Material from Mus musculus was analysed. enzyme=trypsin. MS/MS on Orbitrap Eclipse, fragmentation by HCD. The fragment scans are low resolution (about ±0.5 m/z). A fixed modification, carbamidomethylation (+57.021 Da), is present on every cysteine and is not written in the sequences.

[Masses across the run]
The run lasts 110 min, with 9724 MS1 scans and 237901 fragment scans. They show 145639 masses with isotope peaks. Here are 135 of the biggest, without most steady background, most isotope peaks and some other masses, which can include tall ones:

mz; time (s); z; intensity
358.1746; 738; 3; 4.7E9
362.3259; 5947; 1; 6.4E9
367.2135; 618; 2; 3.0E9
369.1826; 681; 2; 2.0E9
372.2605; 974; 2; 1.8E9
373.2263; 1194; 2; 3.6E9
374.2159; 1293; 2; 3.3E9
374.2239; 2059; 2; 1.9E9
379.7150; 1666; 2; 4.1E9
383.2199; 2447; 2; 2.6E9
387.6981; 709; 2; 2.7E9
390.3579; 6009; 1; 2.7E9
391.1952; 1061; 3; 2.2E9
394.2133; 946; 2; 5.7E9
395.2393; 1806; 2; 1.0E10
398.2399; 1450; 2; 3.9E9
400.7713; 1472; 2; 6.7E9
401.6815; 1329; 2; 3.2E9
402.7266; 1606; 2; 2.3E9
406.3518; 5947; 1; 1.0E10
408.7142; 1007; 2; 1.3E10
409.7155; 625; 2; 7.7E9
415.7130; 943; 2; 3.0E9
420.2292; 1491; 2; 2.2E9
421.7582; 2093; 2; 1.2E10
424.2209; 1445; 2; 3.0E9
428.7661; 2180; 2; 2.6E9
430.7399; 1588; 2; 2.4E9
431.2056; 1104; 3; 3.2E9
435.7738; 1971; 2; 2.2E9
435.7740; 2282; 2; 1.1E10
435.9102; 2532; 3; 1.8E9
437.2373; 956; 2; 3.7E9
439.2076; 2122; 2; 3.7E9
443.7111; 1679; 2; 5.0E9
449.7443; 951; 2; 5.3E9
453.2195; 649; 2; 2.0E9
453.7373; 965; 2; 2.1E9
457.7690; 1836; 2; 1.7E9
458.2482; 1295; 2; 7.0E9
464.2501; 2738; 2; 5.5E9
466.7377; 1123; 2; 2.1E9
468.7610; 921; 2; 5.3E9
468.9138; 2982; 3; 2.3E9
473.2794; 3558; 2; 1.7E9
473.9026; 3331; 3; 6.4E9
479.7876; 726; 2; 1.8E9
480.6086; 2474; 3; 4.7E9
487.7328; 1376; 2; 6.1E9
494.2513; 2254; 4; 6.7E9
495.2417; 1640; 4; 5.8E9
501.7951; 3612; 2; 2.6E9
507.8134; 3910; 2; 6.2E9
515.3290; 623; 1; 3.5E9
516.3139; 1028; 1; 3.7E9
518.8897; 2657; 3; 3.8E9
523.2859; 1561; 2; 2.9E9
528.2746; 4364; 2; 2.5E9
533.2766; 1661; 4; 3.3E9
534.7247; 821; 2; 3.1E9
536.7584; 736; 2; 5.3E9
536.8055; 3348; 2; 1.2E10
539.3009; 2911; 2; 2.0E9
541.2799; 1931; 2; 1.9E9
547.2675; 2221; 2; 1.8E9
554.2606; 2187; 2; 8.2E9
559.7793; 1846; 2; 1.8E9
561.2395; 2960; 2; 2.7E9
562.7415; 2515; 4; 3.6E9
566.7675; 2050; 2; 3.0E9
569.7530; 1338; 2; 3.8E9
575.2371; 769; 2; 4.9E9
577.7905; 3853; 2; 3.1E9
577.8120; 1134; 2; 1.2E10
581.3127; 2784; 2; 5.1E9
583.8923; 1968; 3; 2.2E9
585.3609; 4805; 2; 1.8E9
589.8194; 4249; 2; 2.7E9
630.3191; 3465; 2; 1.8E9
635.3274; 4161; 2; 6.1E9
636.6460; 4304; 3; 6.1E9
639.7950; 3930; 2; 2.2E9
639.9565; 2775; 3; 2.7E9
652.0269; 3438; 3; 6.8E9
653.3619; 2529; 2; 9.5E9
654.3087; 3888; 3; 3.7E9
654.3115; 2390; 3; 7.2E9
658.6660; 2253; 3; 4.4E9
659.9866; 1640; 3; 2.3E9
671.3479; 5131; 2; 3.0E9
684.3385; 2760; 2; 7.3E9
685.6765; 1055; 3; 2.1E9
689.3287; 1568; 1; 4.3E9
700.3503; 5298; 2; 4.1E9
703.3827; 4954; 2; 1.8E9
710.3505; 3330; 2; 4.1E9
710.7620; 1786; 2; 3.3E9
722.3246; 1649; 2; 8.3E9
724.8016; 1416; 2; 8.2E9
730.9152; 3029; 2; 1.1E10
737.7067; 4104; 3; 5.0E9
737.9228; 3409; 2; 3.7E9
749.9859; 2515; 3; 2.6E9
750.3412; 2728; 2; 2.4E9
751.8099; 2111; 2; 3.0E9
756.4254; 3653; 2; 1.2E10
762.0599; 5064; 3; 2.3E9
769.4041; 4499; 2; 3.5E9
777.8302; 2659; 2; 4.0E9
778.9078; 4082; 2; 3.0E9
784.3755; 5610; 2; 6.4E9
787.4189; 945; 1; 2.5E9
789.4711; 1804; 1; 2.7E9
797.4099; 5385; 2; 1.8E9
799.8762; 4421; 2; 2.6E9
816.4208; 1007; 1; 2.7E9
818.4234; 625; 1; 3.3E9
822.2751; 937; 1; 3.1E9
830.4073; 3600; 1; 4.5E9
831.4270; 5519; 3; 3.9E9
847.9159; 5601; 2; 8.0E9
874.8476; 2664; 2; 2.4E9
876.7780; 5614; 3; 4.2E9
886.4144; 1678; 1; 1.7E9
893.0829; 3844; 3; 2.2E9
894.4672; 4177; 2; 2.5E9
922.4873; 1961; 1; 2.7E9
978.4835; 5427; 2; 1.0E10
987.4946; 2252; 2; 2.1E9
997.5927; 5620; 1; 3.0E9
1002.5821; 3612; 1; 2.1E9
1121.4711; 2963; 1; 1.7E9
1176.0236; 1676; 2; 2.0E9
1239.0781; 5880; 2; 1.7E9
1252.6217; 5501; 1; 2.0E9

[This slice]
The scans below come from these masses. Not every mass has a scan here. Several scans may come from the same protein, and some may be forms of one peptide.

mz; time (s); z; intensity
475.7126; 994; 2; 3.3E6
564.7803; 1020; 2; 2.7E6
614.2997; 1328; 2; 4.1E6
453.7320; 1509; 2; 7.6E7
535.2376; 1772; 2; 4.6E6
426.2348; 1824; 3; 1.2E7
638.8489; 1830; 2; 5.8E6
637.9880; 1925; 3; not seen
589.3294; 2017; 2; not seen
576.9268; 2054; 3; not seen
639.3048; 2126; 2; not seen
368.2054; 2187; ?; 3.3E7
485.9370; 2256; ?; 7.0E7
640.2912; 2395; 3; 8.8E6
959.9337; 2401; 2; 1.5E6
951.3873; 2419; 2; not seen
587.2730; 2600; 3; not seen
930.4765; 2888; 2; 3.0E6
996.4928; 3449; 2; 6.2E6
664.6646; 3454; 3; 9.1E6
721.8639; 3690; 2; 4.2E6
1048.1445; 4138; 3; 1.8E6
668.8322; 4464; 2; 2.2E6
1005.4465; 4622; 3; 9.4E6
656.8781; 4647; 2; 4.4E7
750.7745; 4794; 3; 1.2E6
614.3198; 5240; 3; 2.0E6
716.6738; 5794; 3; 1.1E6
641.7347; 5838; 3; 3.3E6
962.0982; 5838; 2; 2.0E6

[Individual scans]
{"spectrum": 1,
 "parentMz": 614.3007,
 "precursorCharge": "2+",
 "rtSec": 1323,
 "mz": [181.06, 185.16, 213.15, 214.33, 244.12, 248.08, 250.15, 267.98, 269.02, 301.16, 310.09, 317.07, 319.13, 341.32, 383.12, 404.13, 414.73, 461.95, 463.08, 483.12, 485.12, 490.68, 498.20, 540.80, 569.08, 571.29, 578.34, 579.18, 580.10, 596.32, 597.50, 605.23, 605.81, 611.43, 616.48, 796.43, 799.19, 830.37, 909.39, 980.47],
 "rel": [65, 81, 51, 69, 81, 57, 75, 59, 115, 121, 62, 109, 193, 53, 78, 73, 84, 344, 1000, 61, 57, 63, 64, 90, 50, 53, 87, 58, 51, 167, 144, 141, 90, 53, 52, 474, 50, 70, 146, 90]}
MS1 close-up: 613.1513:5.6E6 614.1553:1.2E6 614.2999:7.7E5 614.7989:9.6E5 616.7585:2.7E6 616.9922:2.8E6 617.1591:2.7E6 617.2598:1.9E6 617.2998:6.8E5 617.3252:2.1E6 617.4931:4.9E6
Assigned peaks: 383.12 y3 +HAR | 498.20 y4 +D | 611.43 y5 +L | 796.43 y7 +GQ | 909.39 y8 +I | 980.47 y9 +A | 490.68 y9^2 | 248.08 b2 +CS | 319.13 b3 +A | 301.16 b3-H2O | 404.13 a4 | 605.23 precursor-H2O^2
Proposed peptides:
  CSAIGQLDHAR	0.99
From: Protein PML (Pml, Q60953)

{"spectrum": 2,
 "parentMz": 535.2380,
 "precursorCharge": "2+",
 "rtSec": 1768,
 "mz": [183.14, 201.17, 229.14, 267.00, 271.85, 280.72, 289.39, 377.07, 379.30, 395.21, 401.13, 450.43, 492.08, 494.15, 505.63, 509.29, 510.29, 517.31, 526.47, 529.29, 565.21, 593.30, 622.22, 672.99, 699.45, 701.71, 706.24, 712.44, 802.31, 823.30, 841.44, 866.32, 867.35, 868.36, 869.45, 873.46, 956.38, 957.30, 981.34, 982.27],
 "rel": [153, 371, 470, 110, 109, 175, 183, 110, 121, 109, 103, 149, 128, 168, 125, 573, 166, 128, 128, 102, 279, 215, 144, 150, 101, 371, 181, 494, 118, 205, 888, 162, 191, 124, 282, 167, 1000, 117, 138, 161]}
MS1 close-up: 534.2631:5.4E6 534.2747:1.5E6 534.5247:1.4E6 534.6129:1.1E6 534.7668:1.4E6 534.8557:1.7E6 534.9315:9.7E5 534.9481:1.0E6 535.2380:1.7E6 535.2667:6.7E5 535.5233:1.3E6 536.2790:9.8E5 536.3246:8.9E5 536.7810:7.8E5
Assigned peaks: 450.43 y4 | 565.21 y5 +D | 712.44 y6 +F | 841.44 y7 +E | 956.38 y8 +D | 229.14 b2 +LD | 823.30 y7-H2O | 201.17 a2 | 526.47 precursor-H2O^2 | 957.30 y8 iso1
Proposed peptides:
  LDEFDDSTK	0.99
From: Protein zwilch homolog (Zwilch, Q8R060)

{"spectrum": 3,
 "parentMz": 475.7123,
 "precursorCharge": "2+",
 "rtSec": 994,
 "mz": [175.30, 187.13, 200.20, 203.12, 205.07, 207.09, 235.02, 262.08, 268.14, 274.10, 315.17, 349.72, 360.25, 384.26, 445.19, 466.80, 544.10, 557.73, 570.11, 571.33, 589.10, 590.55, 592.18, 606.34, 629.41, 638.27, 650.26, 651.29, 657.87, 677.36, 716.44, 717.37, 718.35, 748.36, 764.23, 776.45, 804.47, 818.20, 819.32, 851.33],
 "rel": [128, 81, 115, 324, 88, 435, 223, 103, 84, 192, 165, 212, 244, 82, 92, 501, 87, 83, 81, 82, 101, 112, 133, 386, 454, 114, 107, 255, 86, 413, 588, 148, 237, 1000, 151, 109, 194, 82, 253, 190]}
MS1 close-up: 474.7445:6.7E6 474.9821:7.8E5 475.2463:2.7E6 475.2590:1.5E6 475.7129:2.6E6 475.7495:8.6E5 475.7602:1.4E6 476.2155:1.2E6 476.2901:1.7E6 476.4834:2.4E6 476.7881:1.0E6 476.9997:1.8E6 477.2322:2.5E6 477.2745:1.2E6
Assigned peaks: 175.30 y1 +R | 360.25 y3 +GQ | 606.34 y5 +MD | 677.36 y6 +A | 748.36 y7 +A | 203.12 b2 +AM | 274.10 b3 +A | 776.45 b8 | 466.80 precursor-H2O^2
Proposed peptides:
  AMAAMDGQR	0.98
From: UBA-like domain-containing protein 2 (Ubald2, Q8BQH4)

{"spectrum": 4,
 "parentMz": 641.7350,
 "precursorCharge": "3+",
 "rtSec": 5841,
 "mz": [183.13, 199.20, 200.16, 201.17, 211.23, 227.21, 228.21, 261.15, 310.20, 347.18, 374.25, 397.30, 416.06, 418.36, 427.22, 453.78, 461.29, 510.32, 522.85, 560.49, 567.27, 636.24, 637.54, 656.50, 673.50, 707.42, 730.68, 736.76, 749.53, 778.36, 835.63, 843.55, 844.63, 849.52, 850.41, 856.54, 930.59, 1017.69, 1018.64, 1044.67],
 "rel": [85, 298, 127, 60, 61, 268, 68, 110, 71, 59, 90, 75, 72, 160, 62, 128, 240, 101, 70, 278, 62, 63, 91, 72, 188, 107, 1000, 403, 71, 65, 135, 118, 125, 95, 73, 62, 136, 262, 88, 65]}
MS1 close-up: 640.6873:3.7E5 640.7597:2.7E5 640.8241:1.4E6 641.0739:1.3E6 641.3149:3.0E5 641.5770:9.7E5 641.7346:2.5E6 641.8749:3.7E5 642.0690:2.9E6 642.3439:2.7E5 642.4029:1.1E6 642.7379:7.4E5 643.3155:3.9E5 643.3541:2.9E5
Assigned peaks: 261.15 y3 +GGK | 374.25 y4 +L | 461.29 y5 +S | 560.49 y6 +V | 673.50 y7 +L | 730.68 y8 +G | 843.55 y9 +L | 930.59 y10 +S | 1017.69 y11 +S | 227.21 b2 +IL | 427.22 b4 +LS | 637.54 b6 +PL | 736.76 b7 +V | 835.63 b8 +V | 418.36 b8^2 | 656.50 y7-NH3 | 199.20 a2 | 1018.64 y11 iso1
Proposed peptides:
  ILLSPLVVASSLGLVSLGGK	0.99
From: Serpin H1 (Serpinh1, P19324)

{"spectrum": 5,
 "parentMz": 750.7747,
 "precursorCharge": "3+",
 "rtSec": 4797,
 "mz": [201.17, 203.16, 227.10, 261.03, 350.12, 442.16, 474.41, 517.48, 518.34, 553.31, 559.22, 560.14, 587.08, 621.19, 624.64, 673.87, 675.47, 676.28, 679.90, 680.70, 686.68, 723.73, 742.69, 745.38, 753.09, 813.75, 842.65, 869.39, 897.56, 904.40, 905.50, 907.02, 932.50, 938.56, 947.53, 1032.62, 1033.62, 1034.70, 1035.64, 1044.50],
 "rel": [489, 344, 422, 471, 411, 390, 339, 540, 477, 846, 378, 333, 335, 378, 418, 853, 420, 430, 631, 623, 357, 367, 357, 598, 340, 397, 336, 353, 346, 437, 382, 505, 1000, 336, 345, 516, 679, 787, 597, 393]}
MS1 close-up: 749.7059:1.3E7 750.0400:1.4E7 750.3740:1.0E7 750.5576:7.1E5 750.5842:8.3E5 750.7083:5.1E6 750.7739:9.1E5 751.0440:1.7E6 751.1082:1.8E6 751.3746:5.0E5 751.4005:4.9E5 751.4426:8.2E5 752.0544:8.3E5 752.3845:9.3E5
Assigned peaks: 947.53 y8 | 673.87 y12^2 | 723.73 y13^2 +V | 350.12 b3 +LVH | 904.40 b8
Proposed peptides:
  LVHLQTLVLN[+0.9840]GNPLLHAQLR	0.35
  LVHLQTLVLNGN[+0.9840]PLLHAQLR	0.15
The doubt is over which residue is modified.
From: Protein flightless-1 homolog (Flii, Q9JJ28), if the peptide is right

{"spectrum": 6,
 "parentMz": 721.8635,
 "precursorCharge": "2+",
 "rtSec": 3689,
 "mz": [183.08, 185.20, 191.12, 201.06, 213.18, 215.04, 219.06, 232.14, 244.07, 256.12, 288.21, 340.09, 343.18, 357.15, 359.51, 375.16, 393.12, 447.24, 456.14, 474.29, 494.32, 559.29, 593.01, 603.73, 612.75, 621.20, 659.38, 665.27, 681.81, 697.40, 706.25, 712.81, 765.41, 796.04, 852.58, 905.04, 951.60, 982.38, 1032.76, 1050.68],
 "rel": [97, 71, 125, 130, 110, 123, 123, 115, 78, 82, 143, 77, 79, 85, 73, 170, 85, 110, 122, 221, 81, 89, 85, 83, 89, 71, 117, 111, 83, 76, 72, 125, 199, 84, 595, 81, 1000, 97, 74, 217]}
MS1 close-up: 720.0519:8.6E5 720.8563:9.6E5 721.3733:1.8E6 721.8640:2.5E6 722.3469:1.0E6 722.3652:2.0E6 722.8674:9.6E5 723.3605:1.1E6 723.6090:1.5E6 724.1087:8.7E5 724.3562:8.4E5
Assigned peaks: 474.29 y4 | 765.41 y6 +YQ | 852.58 y7 +S | 951.60 y8 +V | 1050.68 y9 +V | 612.75 y11^2 +SS | 219.06 b2 +MS | 393.12 b4 +SS | 1032.76 y9-H2O | 201.06 b2-H2O | 288.21 b3-H2O | 375.16 b4-H2O | 191.12 a2 | 712.81 precursor-H2O^2
Proposed peptides:
  MSSSVVSYQDLVK	0.99
From: Protein zwilch homolog (Zwilch, Q8R060)

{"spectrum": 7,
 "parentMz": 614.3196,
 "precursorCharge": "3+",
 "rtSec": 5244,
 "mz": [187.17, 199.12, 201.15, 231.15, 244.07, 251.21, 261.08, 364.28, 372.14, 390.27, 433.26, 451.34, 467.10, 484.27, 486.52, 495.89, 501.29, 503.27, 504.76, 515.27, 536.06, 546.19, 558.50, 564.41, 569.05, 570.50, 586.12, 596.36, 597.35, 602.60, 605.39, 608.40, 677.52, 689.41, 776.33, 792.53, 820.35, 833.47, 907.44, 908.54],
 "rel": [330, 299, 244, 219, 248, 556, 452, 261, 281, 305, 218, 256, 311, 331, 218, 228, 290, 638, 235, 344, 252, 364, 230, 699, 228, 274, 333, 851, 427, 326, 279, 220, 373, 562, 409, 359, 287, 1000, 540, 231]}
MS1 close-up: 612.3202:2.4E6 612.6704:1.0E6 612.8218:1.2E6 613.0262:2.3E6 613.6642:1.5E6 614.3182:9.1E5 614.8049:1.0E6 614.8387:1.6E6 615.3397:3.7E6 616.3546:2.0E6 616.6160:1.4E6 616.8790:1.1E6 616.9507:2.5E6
Assigned peaks: 261.08 y2 +NK | 390.27 y3 +E | 503.27 y4 +L | 689.41 y5 +W | 776.33 y6 +S | 833.47 y7 +G | 251.21 b2 +IH | 364.28 b3 +L | 451.34 b4 +S | 564.41 b5 +I | 677.52 b6 +L | 792.53 b7 +D | 907.44 b8 +D | 504.76 b9^2 +T | 372.14 y3-H2O | 433.26 b4-H2O | 495.89 b9-H2O^2 | 608.40 precursor-H2O^3 | 908.54 b8 iso1
Proposed peptides:
  IHLSILDDTGSWLENK	0.99
From: Condensin-2 complex subunit G2 (Ncapg2, Q6DFV1)

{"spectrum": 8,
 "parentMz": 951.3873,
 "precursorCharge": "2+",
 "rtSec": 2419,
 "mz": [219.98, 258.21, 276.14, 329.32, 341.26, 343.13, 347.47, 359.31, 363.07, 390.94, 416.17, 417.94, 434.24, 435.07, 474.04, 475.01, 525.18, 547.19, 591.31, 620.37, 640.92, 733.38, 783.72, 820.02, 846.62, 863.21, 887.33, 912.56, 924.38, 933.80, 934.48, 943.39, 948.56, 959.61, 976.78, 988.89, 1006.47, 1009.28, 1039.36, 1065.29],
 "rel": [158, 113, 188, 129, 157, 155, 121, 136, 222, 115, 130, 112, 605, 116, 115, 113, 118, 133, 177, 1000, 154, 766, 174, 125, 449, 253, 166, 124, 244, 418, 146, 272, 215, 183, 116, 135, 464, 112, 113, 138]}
Assigned peaks: 276.14 y2 +EK | 434.24 y4 +SA | 620.37 y6 +GE | 733.38 y7 +L | 846.62 y8 +I | 1006.47 y9 +C | 640.92 y11^2 +NC | 363.07 b3 +SDC | 258.21 y2-H2O | 1039.36 b9-NH3 | 435.07 y4 iso1
Proposed peptides:
  SDCSATNCCILGESAEK	0.99
From: Terminal uridylyltransferase 4 (Tut4, B2RX14)

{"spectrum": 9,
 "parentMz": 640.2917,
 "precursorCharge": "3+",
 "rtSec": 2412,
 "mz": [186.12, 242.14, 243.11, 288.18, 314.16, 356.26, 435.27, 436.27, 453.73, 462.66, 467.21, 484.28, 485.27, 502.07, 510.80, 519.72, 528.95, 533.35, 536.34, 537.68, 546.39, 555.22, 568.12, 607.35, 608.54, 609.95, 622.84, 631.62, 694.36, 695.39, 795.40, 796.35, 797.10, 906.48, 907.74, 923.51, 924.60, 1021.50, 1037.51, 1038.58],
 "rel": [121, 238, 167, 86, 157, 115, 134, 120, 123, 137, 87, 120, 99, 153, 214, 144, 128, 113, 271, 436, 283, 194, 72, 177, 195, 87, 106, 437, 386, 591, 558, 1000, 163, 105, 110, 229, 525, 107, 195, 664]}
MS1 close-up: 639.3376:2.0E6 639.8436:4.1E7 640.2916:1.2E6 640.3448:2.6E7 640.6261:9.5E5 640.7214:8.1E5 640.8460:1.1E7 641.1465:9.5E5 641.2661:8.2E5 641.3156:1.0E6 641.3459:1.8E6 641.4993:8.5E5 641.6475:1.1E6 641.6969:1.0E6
Assigned peaks: 1038.58 b9 | 519.72 b9^2 | 555.22 b10^2 +A | 695.39 y7-H2O | 510.80 b9-H2O^2 | 546.39 b10-H2O^2
Proposed peptides:
  EEYEVAEMGAPHGSASVR	0.60
From: Interferon-induced transmembrane protein 3 (Ifitm3, Q9CQW9), if the peptide is right

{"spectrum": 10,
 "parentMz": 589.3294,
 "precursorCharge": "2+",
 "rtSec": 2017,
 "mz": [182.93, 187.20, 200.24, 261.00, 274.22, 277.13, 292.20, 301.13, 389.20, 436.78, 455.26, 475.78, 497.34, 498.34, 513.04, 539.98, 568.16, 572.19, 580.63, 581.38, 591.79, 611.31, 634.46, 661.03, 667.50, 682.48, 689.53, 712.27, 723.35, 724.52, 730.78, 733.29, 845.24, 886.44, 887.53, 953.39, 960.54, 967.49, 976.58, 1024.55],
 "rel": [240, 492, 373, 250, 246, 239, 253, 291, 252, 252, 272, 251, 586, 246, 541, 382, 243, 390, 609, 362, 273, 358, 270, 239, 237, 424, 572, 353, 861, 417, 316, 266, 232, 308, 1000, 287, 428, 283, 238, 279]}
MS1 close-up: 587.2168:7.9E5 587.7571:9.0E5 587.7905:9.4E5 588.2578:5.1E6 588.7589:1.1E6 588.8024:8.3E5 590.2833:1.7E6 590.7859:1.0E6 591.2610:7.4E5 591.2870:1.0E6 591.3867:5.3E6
Assigned peaks: 497.34 y5 | 723.35 y7 +LL | 886.44 y8 +Y | 292.20 b3 +GPH | 455.26 b4 +Y | 568.16 b5 +L | 274.22 b3-H2O | 580.63 precursor-H2O^2 | 498.34 y5 iso1 | 724.52 y7 iso1
Proposed peptides:
  GPHYLLPPGAR	0.90
From: Tumor suppressor ARF (Cdkn2a, Q64364)

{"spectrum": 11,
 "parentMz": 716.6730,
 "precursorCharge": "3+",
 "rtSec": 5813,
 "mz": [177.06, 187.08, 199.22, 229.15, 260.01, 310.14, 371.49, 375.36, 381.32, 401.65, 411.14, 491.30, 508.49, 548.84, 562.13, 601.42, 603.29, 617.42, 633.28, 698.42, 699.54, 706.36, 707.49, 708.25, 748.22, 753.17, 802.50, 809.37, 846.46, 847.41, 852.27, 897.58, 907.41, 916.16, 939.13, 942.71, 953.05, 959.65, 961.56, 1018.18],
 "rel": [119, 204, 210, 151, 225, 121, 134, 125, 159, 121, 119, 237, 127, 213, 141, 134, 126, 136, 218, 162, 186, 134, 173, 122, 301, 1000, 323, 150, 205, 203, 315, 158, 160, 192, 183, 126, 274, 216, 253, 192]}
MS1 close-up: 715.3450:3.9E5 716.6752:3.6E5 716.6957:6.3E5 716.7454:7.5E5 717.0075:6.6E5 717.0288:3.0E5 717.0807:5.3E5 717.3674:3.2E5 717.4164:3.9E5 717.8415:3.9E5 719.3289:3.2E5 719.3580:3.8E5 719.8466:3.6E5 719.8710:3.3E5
Assigned peaks: 491.30 y4 | 562.13 y5 +A | 633.28 y6 +A | 748.22 y7 +D | 229.15 y2-NH3 | 187.08 b2-H2O | 177.06 a2
Proposed peptides:
  GFGFVTYATVEEVDAAMNAR	0.90
From: Heterogeneous nuclear ribonucleoprotein A1 (Hnrnpa1, P49312)

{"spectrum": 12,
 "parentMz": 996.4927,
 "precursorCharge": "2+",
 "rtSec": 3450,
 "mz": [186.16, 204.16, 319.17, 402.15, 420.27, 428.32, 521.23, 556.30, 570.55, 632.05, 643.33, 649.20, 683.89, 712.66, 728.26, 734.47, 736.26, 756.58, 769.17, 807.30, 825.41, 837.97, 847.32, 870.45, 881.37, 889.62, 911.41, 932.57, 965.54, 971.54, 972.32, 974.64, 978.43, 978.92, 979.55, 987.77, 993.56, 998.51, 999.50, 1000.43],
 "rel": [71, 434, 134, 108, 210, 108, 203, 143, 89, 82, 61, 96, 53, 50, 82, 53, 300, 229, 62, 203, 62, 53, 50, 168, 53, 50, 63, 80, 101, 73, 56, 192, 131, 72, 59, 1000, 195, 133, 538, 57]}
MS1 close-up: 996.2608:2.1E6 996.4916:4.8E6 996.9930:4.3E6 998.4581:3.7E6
Assigned peaks: 204.16 y2 +GK | 319.17 y3 +D | 420.27 y4 +T | 521.23 y5 +T | 649.20 y6 +Q | 736.26 y7 +S | 807.30 y8 +A | 993.56 y9 +W | 428.32 b4 | 556.30 b5 +Q | 643.33 b6 +S | 756.58 b7 +I | 870.45 b8 +N | 999.50 b9 +E | 186.16 y2-H2O | 402.15 y4-H2O | 971.54 a9 | 987.77 precursor-H2O^2 | 1000.43 b9 iso1
Proposed peptides:
  RSALQSINEWASQTTDGK	0.99
From: Serpin H1 (Serpinh1, P19324)

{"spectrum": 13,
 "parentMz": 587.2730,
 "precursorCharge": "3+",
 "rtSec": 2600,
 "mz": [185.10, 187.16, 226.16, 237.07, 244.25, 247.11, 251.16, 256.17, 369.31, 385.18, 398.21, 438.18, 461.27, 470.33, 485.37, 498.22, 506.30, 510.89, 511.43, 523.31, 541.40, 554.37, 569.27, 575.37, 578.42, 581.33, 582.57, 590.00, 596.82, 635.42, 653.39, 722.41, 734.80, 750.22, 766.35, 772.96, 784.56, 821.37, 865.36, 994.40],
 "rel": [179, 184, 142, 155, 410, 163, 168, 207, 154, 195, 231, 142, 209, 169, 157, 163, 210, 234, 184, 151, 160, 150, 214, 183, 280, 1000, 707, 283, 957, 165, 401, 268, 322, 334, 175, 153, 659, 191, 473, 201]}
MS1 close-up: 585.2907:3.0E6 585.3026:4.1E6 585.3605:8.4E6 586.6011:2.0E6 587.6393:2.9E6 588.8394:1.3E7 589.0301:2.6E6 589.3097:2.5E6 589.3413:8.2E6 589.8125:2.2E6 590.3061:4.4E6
Assigned peaks: 506.30 y4 | 635.42 y5 +E | 750.22 y6 +D | 865.36 y7 +D | 994.40 y8 +E | 541.40 y9^2 +S | 590.00 y10^2 +P | 251.16 b2 +LH | 398.21 b3 +F | 511.43 b4 +L | 256.17 b4^2 | 766.35 b7 +APS | 554.37 b10-H2O^2 or a5 | 581.33 precursor-H2O^3
Proposed peptides:
  LHFLAPSEDDETEEK	0.99
From: Prolyl 3-hydroxylase OGFOD1 (Ogfod1, Q3U0K8)

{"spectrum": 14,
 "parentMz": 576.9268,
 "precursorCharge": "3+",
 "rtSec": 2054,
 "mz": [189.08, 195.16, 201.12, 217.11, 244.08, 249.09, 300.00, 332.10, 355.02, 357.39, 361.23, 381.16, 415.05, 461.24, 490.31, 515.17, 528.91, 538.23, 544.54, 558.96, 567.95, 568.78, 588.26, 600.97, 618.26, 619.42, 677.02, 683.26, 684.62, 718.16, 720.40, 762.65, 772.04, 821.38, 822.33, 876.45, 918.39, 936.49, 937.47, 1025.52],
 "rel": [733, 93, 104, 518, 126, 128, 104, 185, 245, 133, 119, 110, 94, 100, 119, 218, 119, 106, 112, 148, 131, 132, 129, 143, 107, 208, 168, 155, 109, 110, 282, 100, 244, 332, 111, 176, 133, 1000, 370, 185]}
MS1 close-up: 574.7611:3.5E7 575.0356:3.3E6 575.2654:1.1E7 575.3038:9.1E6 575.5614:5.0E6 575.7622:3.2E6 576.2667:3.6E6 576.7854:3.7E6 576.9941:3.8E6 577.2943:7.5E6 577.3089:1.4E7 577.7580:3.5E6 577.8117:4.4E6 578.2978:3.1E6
Assigned peaks: 461.24 y4 | 357.39 y6^2 +DH | 415.05 y7^2 +D | 618.26 y10^2 +FEM | 772.04 y13^2 +GHI | 515.17 y13^3 | 821.38 y14^2 +V | 244.08 b3 +SVG | 381.16 b4 +H | 683.26 b12-H2O^2
Proposed peptides:
  SVGHIFEMDDHDAQK	0.99
From: NGFI-A-binding protein 2 (Nab2, Q61127)

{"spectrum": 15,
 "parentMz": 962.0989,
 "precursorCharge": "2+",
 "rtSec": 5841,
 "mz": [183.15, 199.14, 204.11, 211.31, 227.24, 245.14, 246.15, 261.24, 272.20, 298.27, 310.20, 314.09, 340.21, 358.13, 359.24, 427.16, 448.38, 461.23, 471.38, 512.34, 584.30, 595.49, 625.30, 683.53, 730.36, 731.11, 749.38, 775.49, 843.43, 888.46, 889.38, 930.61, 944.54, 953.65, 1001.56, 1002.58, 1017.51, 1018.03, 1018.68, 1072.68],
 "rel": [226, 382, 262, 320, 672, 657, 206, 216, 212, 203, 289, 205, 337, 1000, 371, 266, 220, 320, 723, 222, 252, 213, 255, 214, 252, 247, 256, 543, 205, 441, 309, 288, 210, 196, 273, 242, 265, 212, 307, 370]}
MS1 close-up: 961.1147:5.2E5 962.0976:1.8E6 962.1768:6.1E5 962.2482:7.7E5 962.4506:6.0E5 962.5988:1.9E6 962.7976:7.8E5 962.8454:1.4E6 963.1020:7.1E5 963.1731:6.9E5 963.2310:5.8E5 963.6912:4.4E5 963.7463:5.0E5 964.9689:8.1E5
Same neutral mass as scan 4, at another charge and at about the same time. Shared peaks include that scan's b2, b4, y3, y5, y8, y9, y10 and y11.
Assigned peaks: 204.11 y2 +GK | 261.24 y3 +G | 461.23 y5 +SL | 730.36 y8 +GLV | 843.43 y9 +L | 930.61 y10 +S | 1017.51 y11 +S | 749.38 y16^2 | 227.24 b2 +IL | 340.21 b3 +L | 427.16 b4 +S | 888.46 b9-H2O | 199.14 a2 | 889.38 b9-H2O iso1
Proposed peptides:
  ILLSPLVVASSLGLVSLGGK	0.99
From: Serpin H1 (Serpinh1, P19324)

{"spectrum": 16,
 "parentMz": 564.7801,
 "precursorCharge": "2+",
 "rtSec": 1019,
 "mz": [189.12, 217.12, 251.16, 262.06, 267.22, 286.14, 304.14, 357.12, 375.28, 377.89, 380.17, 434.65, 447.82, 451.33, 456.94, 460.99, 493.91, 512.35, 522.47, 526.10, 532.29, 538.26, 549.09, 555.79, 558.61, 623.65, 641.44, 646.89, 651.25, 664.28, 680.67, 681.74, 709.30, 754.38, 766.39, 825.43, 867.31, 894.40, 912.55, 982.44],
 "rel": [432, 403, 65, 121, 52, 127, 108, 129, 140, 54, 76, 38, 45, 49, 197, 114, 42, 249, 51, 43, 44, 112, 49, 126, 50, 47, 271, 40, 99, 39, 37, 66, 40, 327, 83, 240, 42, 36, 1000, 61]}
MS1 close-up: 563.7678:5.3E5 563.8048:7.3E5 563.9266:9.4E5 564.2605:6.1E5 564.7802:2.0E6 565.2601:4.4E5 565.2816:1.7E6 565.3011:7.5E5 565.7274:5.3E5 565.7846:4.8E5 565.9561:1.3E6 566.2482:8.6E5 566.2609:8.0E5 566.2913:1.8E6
Assigned peaks: 262.06 y2 +DK | 512.35 y4 +HI | 641.44 y5 +E | 825.43 y7 +AI | 912.55 y8 +S | 456.94 y8^2 | 217.12 b2 +SE | 304.14 b3 +S | 982.44 b9 | 447.82 y8-H2O^2 | 286.14 b3-H2O | 357.12 b4-H2O | 189.12 a2 | 375.28 y3 or b4 | 754.38 y6 or b7 | 555.79 precursor-H2O^2
Proposed peptides:
  SESAIEHIDK	0.99
From: Tyrosine-protein phosphatase non-receptor type 12 (Ptpn12, P35831)

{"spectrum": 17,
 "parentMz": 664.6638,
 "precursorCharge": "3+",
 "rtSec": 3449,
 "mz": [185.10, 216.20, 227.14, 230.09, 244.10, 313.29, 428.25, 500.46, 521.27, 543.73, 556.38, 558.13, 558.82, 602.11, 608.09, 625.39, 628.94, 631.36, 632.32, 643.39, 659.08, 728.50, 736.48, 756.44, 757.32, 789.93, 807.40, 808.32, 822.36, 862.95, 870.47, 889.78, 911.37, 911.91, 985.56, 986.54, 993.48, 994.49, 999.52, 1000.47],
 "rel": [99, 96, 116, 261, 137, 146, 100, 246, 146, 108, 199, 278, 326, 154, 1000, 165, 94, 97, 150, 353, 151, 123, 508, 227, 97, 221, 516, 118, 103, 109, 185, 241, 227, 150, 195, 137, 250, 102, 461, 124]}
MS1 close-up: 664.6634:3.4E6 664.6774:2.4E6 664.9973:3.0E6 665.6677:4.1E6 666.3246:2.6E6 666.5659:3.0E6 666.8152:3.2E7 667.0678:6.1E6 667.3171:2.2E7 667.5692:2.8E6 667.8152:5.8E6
Same neutral mass as scan 12, in a different charge state and at about the same time. The peaks in common include scan 12's b5, b6, b7, b8, b9, y5, y8 and y9.
Assigned peaks: 521.27 y5 | 807.40 y8 +ASQ | 993.48 y9 +W | 244.10 b2 +RS | 428.25 b4 +AL | 556.38 b5 +Q | 643.39 b6 +S | 756.44 b7 +I | 870.47 b8 +N | 999.52 b9 +E | 500.46 b9^2 | 628.94 b11^2 +WA | 631.36 y6-H2O | 632.32 y6-NH3 | 227.14 b2-NH3 | 625.39 b6-H2O | 216.20 a2 | 736.48 b13^2 or y7 | 757.32 b7 iso1 | 808.32 y8 iso1 | 994.49 y9 iso1 | 1000.47 b9 iso1
Proposed peptides:
  RSALQSINEWASQTTDGK	0.99
From: Serpin H1 (Serpinh1, P19324)

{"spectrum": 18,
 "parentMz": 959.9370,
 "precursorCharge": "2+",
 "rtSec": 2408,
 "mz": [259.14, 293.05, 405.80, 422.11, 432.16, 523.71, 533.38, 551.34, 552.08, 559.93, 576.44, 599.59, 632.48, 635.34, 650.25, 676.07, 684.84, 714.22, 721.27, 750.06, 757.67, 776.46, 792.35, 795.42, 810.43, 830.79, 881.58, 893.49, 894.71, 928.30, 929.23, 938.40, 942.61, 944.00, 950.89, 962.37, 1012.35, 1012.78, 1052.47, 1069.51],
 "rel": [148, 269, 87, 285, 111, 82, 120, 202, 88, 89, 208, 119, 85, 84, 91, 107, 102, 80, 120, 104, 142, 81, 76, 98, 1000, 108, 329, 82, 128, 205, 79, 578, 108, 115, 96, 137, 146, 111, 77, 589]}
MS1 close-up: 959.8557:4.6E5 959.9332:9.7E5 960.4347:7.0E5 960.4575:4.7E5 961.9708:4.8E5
Assigned peaks: 432.16 y4 | 576.44 y6 +GS | 810.43 y8 +PH | 881.58 y9 +A | 938.40 y10 +G | 1069.51 y11 +M | 635.34 y13^2 +AE | 684.84 y14^2 +V | 259.14 b2 +EE | 422.11 b3 +Y | 551.34 b4 +E | 650.25 b5 +V | 721.27 b6 +A | 792.35 y8-H2O | 1052.47 y11-NH3 | 533.38 b4-H2O | 950.89 precursor-H2O^2
Proposed peptides:
  EEYEVAEMGAPHGSASVR	0.99
From: Interferon-induced transmembrane protein 3 (Ifitm3, Q9CQW9)

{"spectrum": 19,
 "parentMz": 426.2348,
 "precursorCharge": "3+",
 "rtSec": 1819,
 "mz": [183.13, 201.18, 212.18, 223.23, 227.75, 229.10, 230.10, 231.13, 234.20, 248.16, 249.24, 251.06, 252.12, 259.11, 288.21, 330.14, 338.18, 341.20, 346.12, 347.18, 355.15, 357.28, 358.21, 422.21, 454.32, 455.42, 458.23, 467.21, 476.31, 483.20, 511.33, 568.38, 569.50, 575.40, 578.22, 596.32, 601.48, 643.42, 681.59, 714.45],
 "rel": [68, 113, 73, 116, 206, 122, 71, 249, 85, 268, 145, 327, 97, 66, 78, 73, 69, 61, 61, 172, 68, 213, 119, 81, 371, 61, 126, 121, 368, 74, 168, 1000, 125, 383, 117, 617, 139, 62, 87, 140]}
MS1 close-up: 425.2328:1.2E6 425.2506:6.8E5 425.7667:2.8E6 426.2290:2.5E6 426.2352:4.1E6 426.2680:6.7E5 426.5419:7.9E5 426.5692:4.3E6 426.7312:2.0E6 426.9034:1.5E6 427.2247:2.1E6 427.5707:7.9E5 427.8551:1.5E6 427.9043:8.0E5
Assigned peaks: 357.28 y3 +PLK | 454.32 y4 +P | 227.75 y4^2 | 511.33 y5 +G | 568.38 y6 +G | 681.59 y7 +L | 341.20 y7^2 | 251.06 b2 +LH | 338.18 b3 +S | 467.21 b4 +E | 234.20 b4^2 | 596.32 b5 +E | 355.15 b6^2 +L | 578.22 b5-H2O | 223.23 a2 | 455.42 y4 iso1 | 569.50 y6 iso1
Proposed peptides:
  LHSEELGGPPLK	0.99
From: NGFI-A-binding protein 2 (Nab2, Q61127)

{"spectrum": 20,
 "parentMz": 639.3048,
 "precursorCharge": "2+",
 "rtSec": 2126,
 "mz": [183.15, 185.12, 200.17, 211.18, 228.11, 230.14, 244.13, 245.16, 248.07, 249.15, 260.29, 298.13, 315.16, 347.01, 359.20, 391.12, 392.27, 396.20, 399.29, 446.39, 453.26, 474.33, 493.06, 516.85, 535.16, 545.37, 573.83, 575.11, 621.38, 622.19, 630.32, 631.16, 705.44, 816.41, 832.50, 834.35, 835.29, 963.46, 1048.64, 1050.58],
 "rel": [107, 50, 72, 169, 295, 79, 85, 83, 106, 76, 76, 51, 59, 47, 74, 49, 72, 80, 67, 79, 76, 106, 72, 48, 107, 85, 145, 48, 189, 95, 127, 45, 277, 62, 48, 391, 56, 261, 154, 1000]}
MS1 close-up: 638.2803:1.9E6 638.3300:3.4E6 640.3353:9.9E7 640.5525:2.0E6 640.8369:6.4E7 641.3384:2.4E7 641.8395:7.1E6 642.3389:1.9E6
Assigned peaks: 260.29 y2 +LK | 359.20 y3 +V | 474.33 y4 +D | 545.37 y5 +A | 705.44 y6 +C | 834.35 y7 +E | 963.46 y8 +E | 1050.58 y9 +S | 228.11 b2 +LN | 315.16 b3 +S | 816.41 y7-H2O | 516.85 y9-H2O^2 | 573.83 y10-H2O^2 | 211.18 b2-NH3 | 298.13 b3-NH3 | 200.17 a2 | 630.32 precursor-H2O^2 | 835.29 y7 iso1
Proposed peptides:
  LNSEECADVLK	0.99
From: WD repeat-containing protein 11 (Wdr11, Q8K1X1)

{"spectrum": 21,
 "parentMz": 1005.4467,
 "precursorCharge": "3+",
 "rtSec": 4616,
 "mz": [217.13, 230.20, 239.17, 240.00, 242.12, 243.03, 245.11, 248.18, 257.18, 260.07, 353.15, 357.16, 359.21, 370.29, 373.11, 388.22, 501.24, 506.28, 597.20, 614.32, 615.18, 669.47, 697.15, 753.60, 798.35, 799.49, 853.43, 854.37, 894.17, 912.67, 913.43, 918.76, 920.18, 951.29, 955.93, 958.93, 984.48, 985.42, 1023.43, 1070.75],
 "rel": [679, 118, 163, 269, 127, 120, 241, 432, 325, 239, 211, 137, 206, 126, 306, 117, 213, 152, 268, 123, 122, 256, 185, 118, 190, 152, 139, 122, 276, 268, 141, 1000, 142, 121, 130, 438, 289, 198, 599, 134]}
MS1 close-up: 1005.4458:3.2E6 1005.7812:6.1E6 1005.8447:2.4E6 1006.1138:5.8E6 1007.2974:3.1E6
Assigned peaks: 248.18 y2 +TK | 506.28 y4 +EE | 798.35 y6 +EY | 913.43 y7 +D | 984.48 y8 +A | 894.17 y14^2 | 245.11 b2 +LM | 373.11 b3 +Q | 501.24 b4 +Q | 614.32 b5 +L | 230.20 y2-H2O | 359.21 y3-H2O | 217.13 a2 | 985.42 y8 iso1
Proposed peptides:
  LMQQLQDLEECREELDADEYEETK	0.99
From: Protein LZIC (Lzic, Q8K3C3)

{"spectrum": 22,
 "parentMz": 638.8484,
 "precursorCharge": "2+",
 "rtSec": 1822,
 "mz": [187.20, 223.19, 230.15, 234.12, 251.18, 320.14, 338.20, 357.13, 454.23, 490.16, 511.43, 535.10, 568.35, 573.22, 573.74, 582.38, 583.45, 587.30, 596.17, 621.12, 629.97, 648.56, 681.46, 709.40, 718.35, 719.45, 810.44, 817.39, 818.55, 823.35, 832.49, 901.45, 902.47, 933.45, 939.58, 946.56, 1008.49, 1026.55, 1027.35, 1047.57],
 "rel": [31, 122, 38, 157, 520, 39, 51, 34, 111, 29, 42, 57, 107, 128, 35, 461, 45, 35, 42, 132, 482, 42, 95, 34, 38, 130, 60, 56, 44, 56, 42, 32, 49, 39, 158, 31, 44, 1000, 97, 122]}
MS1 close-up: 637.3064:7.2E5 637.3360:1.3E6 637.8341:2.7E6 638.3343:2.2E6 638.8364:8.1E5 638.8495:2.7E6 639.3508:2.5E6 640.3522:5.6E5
Same neutral mass as scan 19, in a different charge state and at about the same time. The peaks in common include scan 19's b2, b3, b5, y3, y4, y5, y6 and y7.
Assigned peaks: 357.13 y3 +PLK | 454.23 y4 +P | 511.43 y5 +G | 568.35 y6 +G | 681.46 y7 +L | 810.44 y8 +E | 939.58 y9 +E | 1026.55 y10 +S | 582.38 y11^2 +H | 251.18 b2 +LH | 338.20 b3 +S | 596.17 b5 +EE | 709.40 b6 +L | 823.35 b8 +GG | 1008.49 y10-H2O | 573.22 y11-H2O^2 | 234.12 b2-NH3 | 320.14 b3-H2O | 902.47 b9-H2O | 223.19 a2 | 629.97 precursor-H2O^2 | 1027.35 y10 iso1
Proposed peptides:
  LHSEELGGPPLK	0.99
From: NGFI-A-binding protein 2 (Nab2, Q61127)

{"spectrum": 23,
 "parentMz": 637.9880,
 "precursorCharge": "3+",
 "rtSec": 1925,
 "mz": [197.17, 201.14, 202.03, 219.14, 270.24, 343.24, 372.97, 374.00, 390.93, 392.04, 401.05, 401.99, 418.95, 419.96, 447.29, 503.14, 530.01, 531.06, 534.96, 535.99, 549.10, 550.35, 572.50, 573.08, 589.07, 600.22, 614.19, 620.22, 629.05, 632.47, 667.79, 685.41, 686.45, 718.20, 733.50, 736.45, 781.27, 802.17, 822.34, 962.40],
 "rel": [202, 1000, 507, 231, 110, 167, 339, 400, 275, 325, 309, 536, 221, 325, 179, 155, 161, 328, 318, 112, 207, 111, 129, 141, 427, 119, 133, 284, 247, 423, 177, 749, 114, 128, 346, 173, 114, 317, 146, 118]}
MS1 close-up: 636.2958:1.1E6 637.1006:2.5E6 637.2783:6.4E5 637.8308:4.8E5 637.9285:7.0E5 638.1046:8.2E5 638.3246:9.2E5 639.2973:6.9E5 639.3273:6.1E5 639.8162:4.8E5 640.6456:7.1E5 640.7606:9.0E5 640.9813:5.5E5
Assigned peaks: 685.41 y6 | 343.24 y6^2 | 822.34 y7 +H | 589.07 y10^2 +PEQ | 632.47 y11^2 +S | 667.79 y12^2 +A | 733.50 y13^2 +M | 802.17 y14^2 +H | 534.96 y14^3 | 197.17 b2 +PV | 447.29 b4 +LH | 736.45 b7 +MAS | 962.40 b9 +PE | 614.19 b11^2 +QH | 686.45 y6 iso1
Proposed peptides:
  PVLHMASPEQHPADLNR	0.99
From: Tyrosine-protein phosphatase non-receptor type 12 (Ptpn12, P35831)

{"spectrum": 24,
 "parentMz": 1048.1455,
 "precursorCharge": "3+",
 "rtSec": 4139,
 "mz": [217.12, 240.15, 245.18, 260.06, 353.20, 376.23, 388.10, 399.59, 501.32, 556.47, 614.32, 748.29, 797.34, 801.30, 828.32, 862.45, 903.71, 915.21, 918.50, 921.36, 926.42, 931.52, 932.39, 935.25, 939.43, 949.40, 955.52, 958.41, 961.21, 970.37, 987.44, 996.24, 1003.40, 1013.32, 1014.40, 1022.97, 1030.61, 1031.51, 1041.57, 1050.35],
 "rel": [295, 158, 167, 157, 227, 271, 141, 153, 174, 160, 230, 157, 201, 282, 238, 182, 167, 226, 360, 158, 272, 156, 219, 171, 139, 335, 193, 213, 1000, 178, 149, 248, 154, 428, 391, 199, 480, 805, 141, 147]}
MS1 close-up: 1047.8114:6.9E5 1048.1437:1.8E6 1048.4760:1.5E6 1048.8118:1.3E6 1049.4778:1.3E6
Against scan 21, the neutral mass is about 128.10 Da heavier. Shared peaks include that scan's b2, b4 and b5. Shifted by that mass: that scan's y2 to 376.23 (y3 here), y6 to 926.42 (y7 here), y7 to 1041.57 (y8 here).
Assigned peaks: 376.23 y3 +TKK | 797.34 y6 +YEE | 926.42 y7 +E | 1041.57 y8 +D | 801.30 y19^3 | 245.18 b2 +LM | 501.32 b4 +QQ | 614.32 b5 +L | 970.37 b8 +QDL | 828.32 b13-H2O^2 | 217.12 a2 | 958.41 b15^2 or y15^2
Proposed peptides:
  LMQQLQDLEECREELDADEYEETKK	0.90
From: Protein LZIC (Lzic, Q8K3C3)

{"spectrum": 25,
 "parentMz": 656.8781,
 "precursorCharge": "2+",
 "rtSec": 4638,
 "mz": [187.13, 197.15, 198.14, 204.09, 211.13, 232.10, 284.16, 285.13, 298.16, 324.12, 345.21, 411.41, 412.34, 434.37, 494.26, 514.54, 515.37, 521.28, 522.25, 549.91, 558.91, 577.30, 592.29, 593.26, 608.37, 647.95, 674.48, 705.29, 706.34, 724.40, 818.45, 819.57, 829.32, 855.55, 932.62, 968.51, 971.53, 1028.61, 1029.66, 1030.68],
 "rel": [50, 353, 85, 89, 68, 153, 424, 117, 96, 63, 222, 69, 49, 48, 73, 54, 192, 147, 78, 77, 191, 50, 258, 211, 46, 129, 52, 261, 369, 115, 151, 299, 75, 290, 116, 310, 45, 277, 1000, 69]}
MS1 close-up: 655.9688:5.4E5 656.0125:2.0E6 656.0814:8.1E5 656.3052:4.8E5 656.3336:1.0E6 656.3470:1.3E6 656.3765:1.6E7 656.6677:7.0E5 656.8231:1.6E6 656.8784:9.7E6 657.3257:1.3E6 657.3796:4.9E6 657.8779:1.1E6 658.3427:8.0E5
Assigned peaks: 818.45 y7 | 1029.66 y10 +GPG | 515.37 y10^2 | 284.16 b3 +VAL | 592.29 b7 | 706.34 b8 +N | 324.12 b4-NH3 | 647.95 precursor-H2O^2 | 1030.68 y10 iso1
Proposed peptides:
  VALGPGPNPVHVR	0.65
From: Protein amnionless (Amn, Q99JB7), if the peptide is right

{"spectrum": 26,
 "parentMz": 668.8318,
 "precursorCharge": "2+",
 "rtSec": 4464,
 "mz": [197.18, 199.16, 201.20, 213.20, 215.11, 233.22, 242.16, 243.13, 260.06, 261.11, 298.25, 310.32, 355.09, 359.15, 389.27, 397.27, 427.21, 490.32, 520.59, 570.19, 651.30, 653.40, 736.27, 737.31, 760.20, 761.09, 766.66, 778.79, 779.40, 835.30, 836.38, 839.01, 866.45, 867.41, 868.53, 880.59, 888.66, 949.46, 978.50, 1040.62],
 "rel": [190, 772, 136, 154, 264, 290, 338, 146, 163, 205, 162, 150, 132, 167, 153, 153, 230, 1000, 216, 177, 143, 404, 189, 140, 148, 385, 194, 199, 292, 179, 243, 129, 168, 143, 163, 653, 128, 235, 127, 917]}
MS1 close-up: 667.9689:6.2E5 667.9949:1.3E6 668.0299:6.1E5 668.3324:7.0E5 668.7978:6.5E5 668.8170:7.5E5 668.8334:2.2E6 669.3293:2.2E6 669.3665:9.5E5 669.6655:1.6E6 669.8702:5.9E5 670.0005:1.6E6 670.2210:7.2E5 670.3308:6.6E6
Assigned peaks: 490.32 y4 | 736.27 y6 +MD | 835.30 y7 +V | 242.16 b2 +IQ | 389.27 b3 +F
Proposed peptides:
  IQFLVMDEADR	0.90
From: Probable ATP-dependent RNA helicase DDX49 (Ddx49, Q4FZF3)

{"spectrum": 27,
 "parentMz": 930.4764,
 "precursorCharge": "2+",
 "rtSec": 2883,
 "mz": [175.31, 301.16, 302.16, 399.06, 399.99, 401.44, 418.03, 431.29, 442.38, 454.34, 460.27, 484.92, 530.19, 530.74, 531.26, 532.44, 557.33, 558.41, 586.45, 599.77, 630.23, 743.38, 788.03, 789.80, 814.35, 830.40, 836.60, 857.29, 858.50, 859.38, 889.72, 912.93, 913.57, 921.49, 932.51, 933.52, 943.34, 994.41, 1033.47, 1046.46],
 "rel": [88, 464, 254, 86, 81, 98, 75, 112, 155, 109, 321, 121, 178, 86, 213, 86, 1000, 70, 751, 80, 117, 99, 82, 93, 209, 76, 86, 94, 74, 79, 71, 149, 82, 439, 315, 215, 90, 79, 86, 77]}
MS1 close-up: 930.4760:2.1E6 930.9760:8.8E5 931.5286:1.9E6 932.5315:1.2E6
Assigned peaks: 175.31 y1 +R | 586.45 y5 | 814.35 y7 +LD | 943.34 y8 +E | 788.03 y14^2 | 442.38 b4 | 557.33 b5 +N[+0.9840] | 743.38 b7 +GE | 830.40 b8 +S | 1046.46 b10 +SE | 921.49 precursor-H2O^2 | 558.41 b5 iso1
Proposed peptides:
  VVSRN[+0.9840]GESSELDLQGIR	0.95
From: Protein canopy homolog 2 (Cnpy2, Q9QXT0)

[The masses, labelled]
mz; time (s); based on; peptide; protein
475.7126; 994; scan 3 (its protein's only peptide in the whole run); AMAAMDGQR; Ubald2 (rests on one peptide)
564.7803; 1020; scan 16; SESAIEHIDK; Ptpn12
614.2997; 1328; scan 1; CSAIGQLDHAR; Pml
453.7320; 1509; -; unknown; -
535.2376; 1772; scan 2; LDEFDDSTK; Zwilch
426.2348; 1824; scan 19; LHSEELGGPPLK; Nab2
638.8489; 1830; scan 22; LHSEELGGPPLK; Nab2
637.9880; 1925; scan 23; PVLHMASPEQHPADLNR; Ptpn12
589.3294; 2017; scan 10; GPHYLLPPGAR; Cdkn2a
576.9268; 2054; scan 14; SVGHIFEMDDHDAQK; Nab2
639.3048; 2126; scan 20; LNSEECADVLK; Wdr11
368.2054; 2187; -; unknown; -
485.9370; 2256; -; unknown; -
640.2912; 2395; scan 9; EEYEVAEMGAPHGSASVR (uncertain); Ifitm3, if the peptide is right
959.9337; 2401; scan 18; EEYEVAEMGAPHGSASVR; Ifitm3
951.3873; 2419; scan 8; SDCSATNCCILGESAEK; Tut4
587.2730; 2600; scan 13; LHFLAPSEDDETEEK; Ogfod1
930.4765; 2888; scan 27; VVSRN[+0.9840]GESSELDLQGIR; Cnpy2
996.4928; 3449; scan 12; RSALQSINEWASQTTDGK; Serpinh1
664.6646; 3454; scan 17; RSALQSINEWASQTTDGK; Serpinh1
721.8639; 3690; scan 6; MSSSVVSYQDLVK; Zwilch
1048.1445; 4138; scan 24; LMQQLQDLEECREELDADEYEETKK; Lzic
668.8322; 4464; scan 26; IQFLVMDEADR; Ddx49
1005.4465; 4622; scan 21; LMQQLQDLEECREELDADEYEETK; Lzic
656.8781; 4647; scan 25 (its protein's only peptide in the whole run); VALGPGPNPVHVR (uncertain); Amn, if the peptide is right (rests on one peptide)
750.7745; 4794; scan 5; LVHLQTLVLN[+0.9840]GNPLLHAQLR (only a guess); Flii, if the peptide is right
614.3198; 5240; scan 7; IHLSILDDTGSWLENK; Ncapg2
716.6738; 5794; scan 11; GFGFVTYATVEEVDAAMNAR; Hnrnpa1
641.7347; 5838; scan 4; ILLSPLVVASSLGLVSLGGK; Serpinh1
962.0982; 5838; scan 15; ILLSPLVVASSLGLVSLGGK; Serpinh1

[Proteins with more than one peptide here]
- Scans 2 and 6: 2 peptides of Protein zwilch homolog (Zwilch, Q8R060). These scans cover residues 309-317 and 354-366 of its 589 residues.
- Scans 4, 12, 15 and 17: 2 peptides of Serpin H1 (Serpinh1, P19324). These scans cover residues 66-85 and 166-183 of its 417 residues.
- Scans 14, 19 and 22: 2 peptides of NGFI-A-binding protein 2 (Nab2, Q61127). These scans cover residues 277-291 and 365-376 of its 525 residues.
- Scans 16 and 23: 2 peptides of Tyrosine-protein phosphatase non-receptor type 12 (Ptpn12, P35831). These scans cover residues 390-406 and 418-427 of its 775 residues.
- Scans 21 and 24: 2 peptides of Protein LZIC (Lzic, Q8K3C3). These scans cover residues 23-47 of its 190 residues.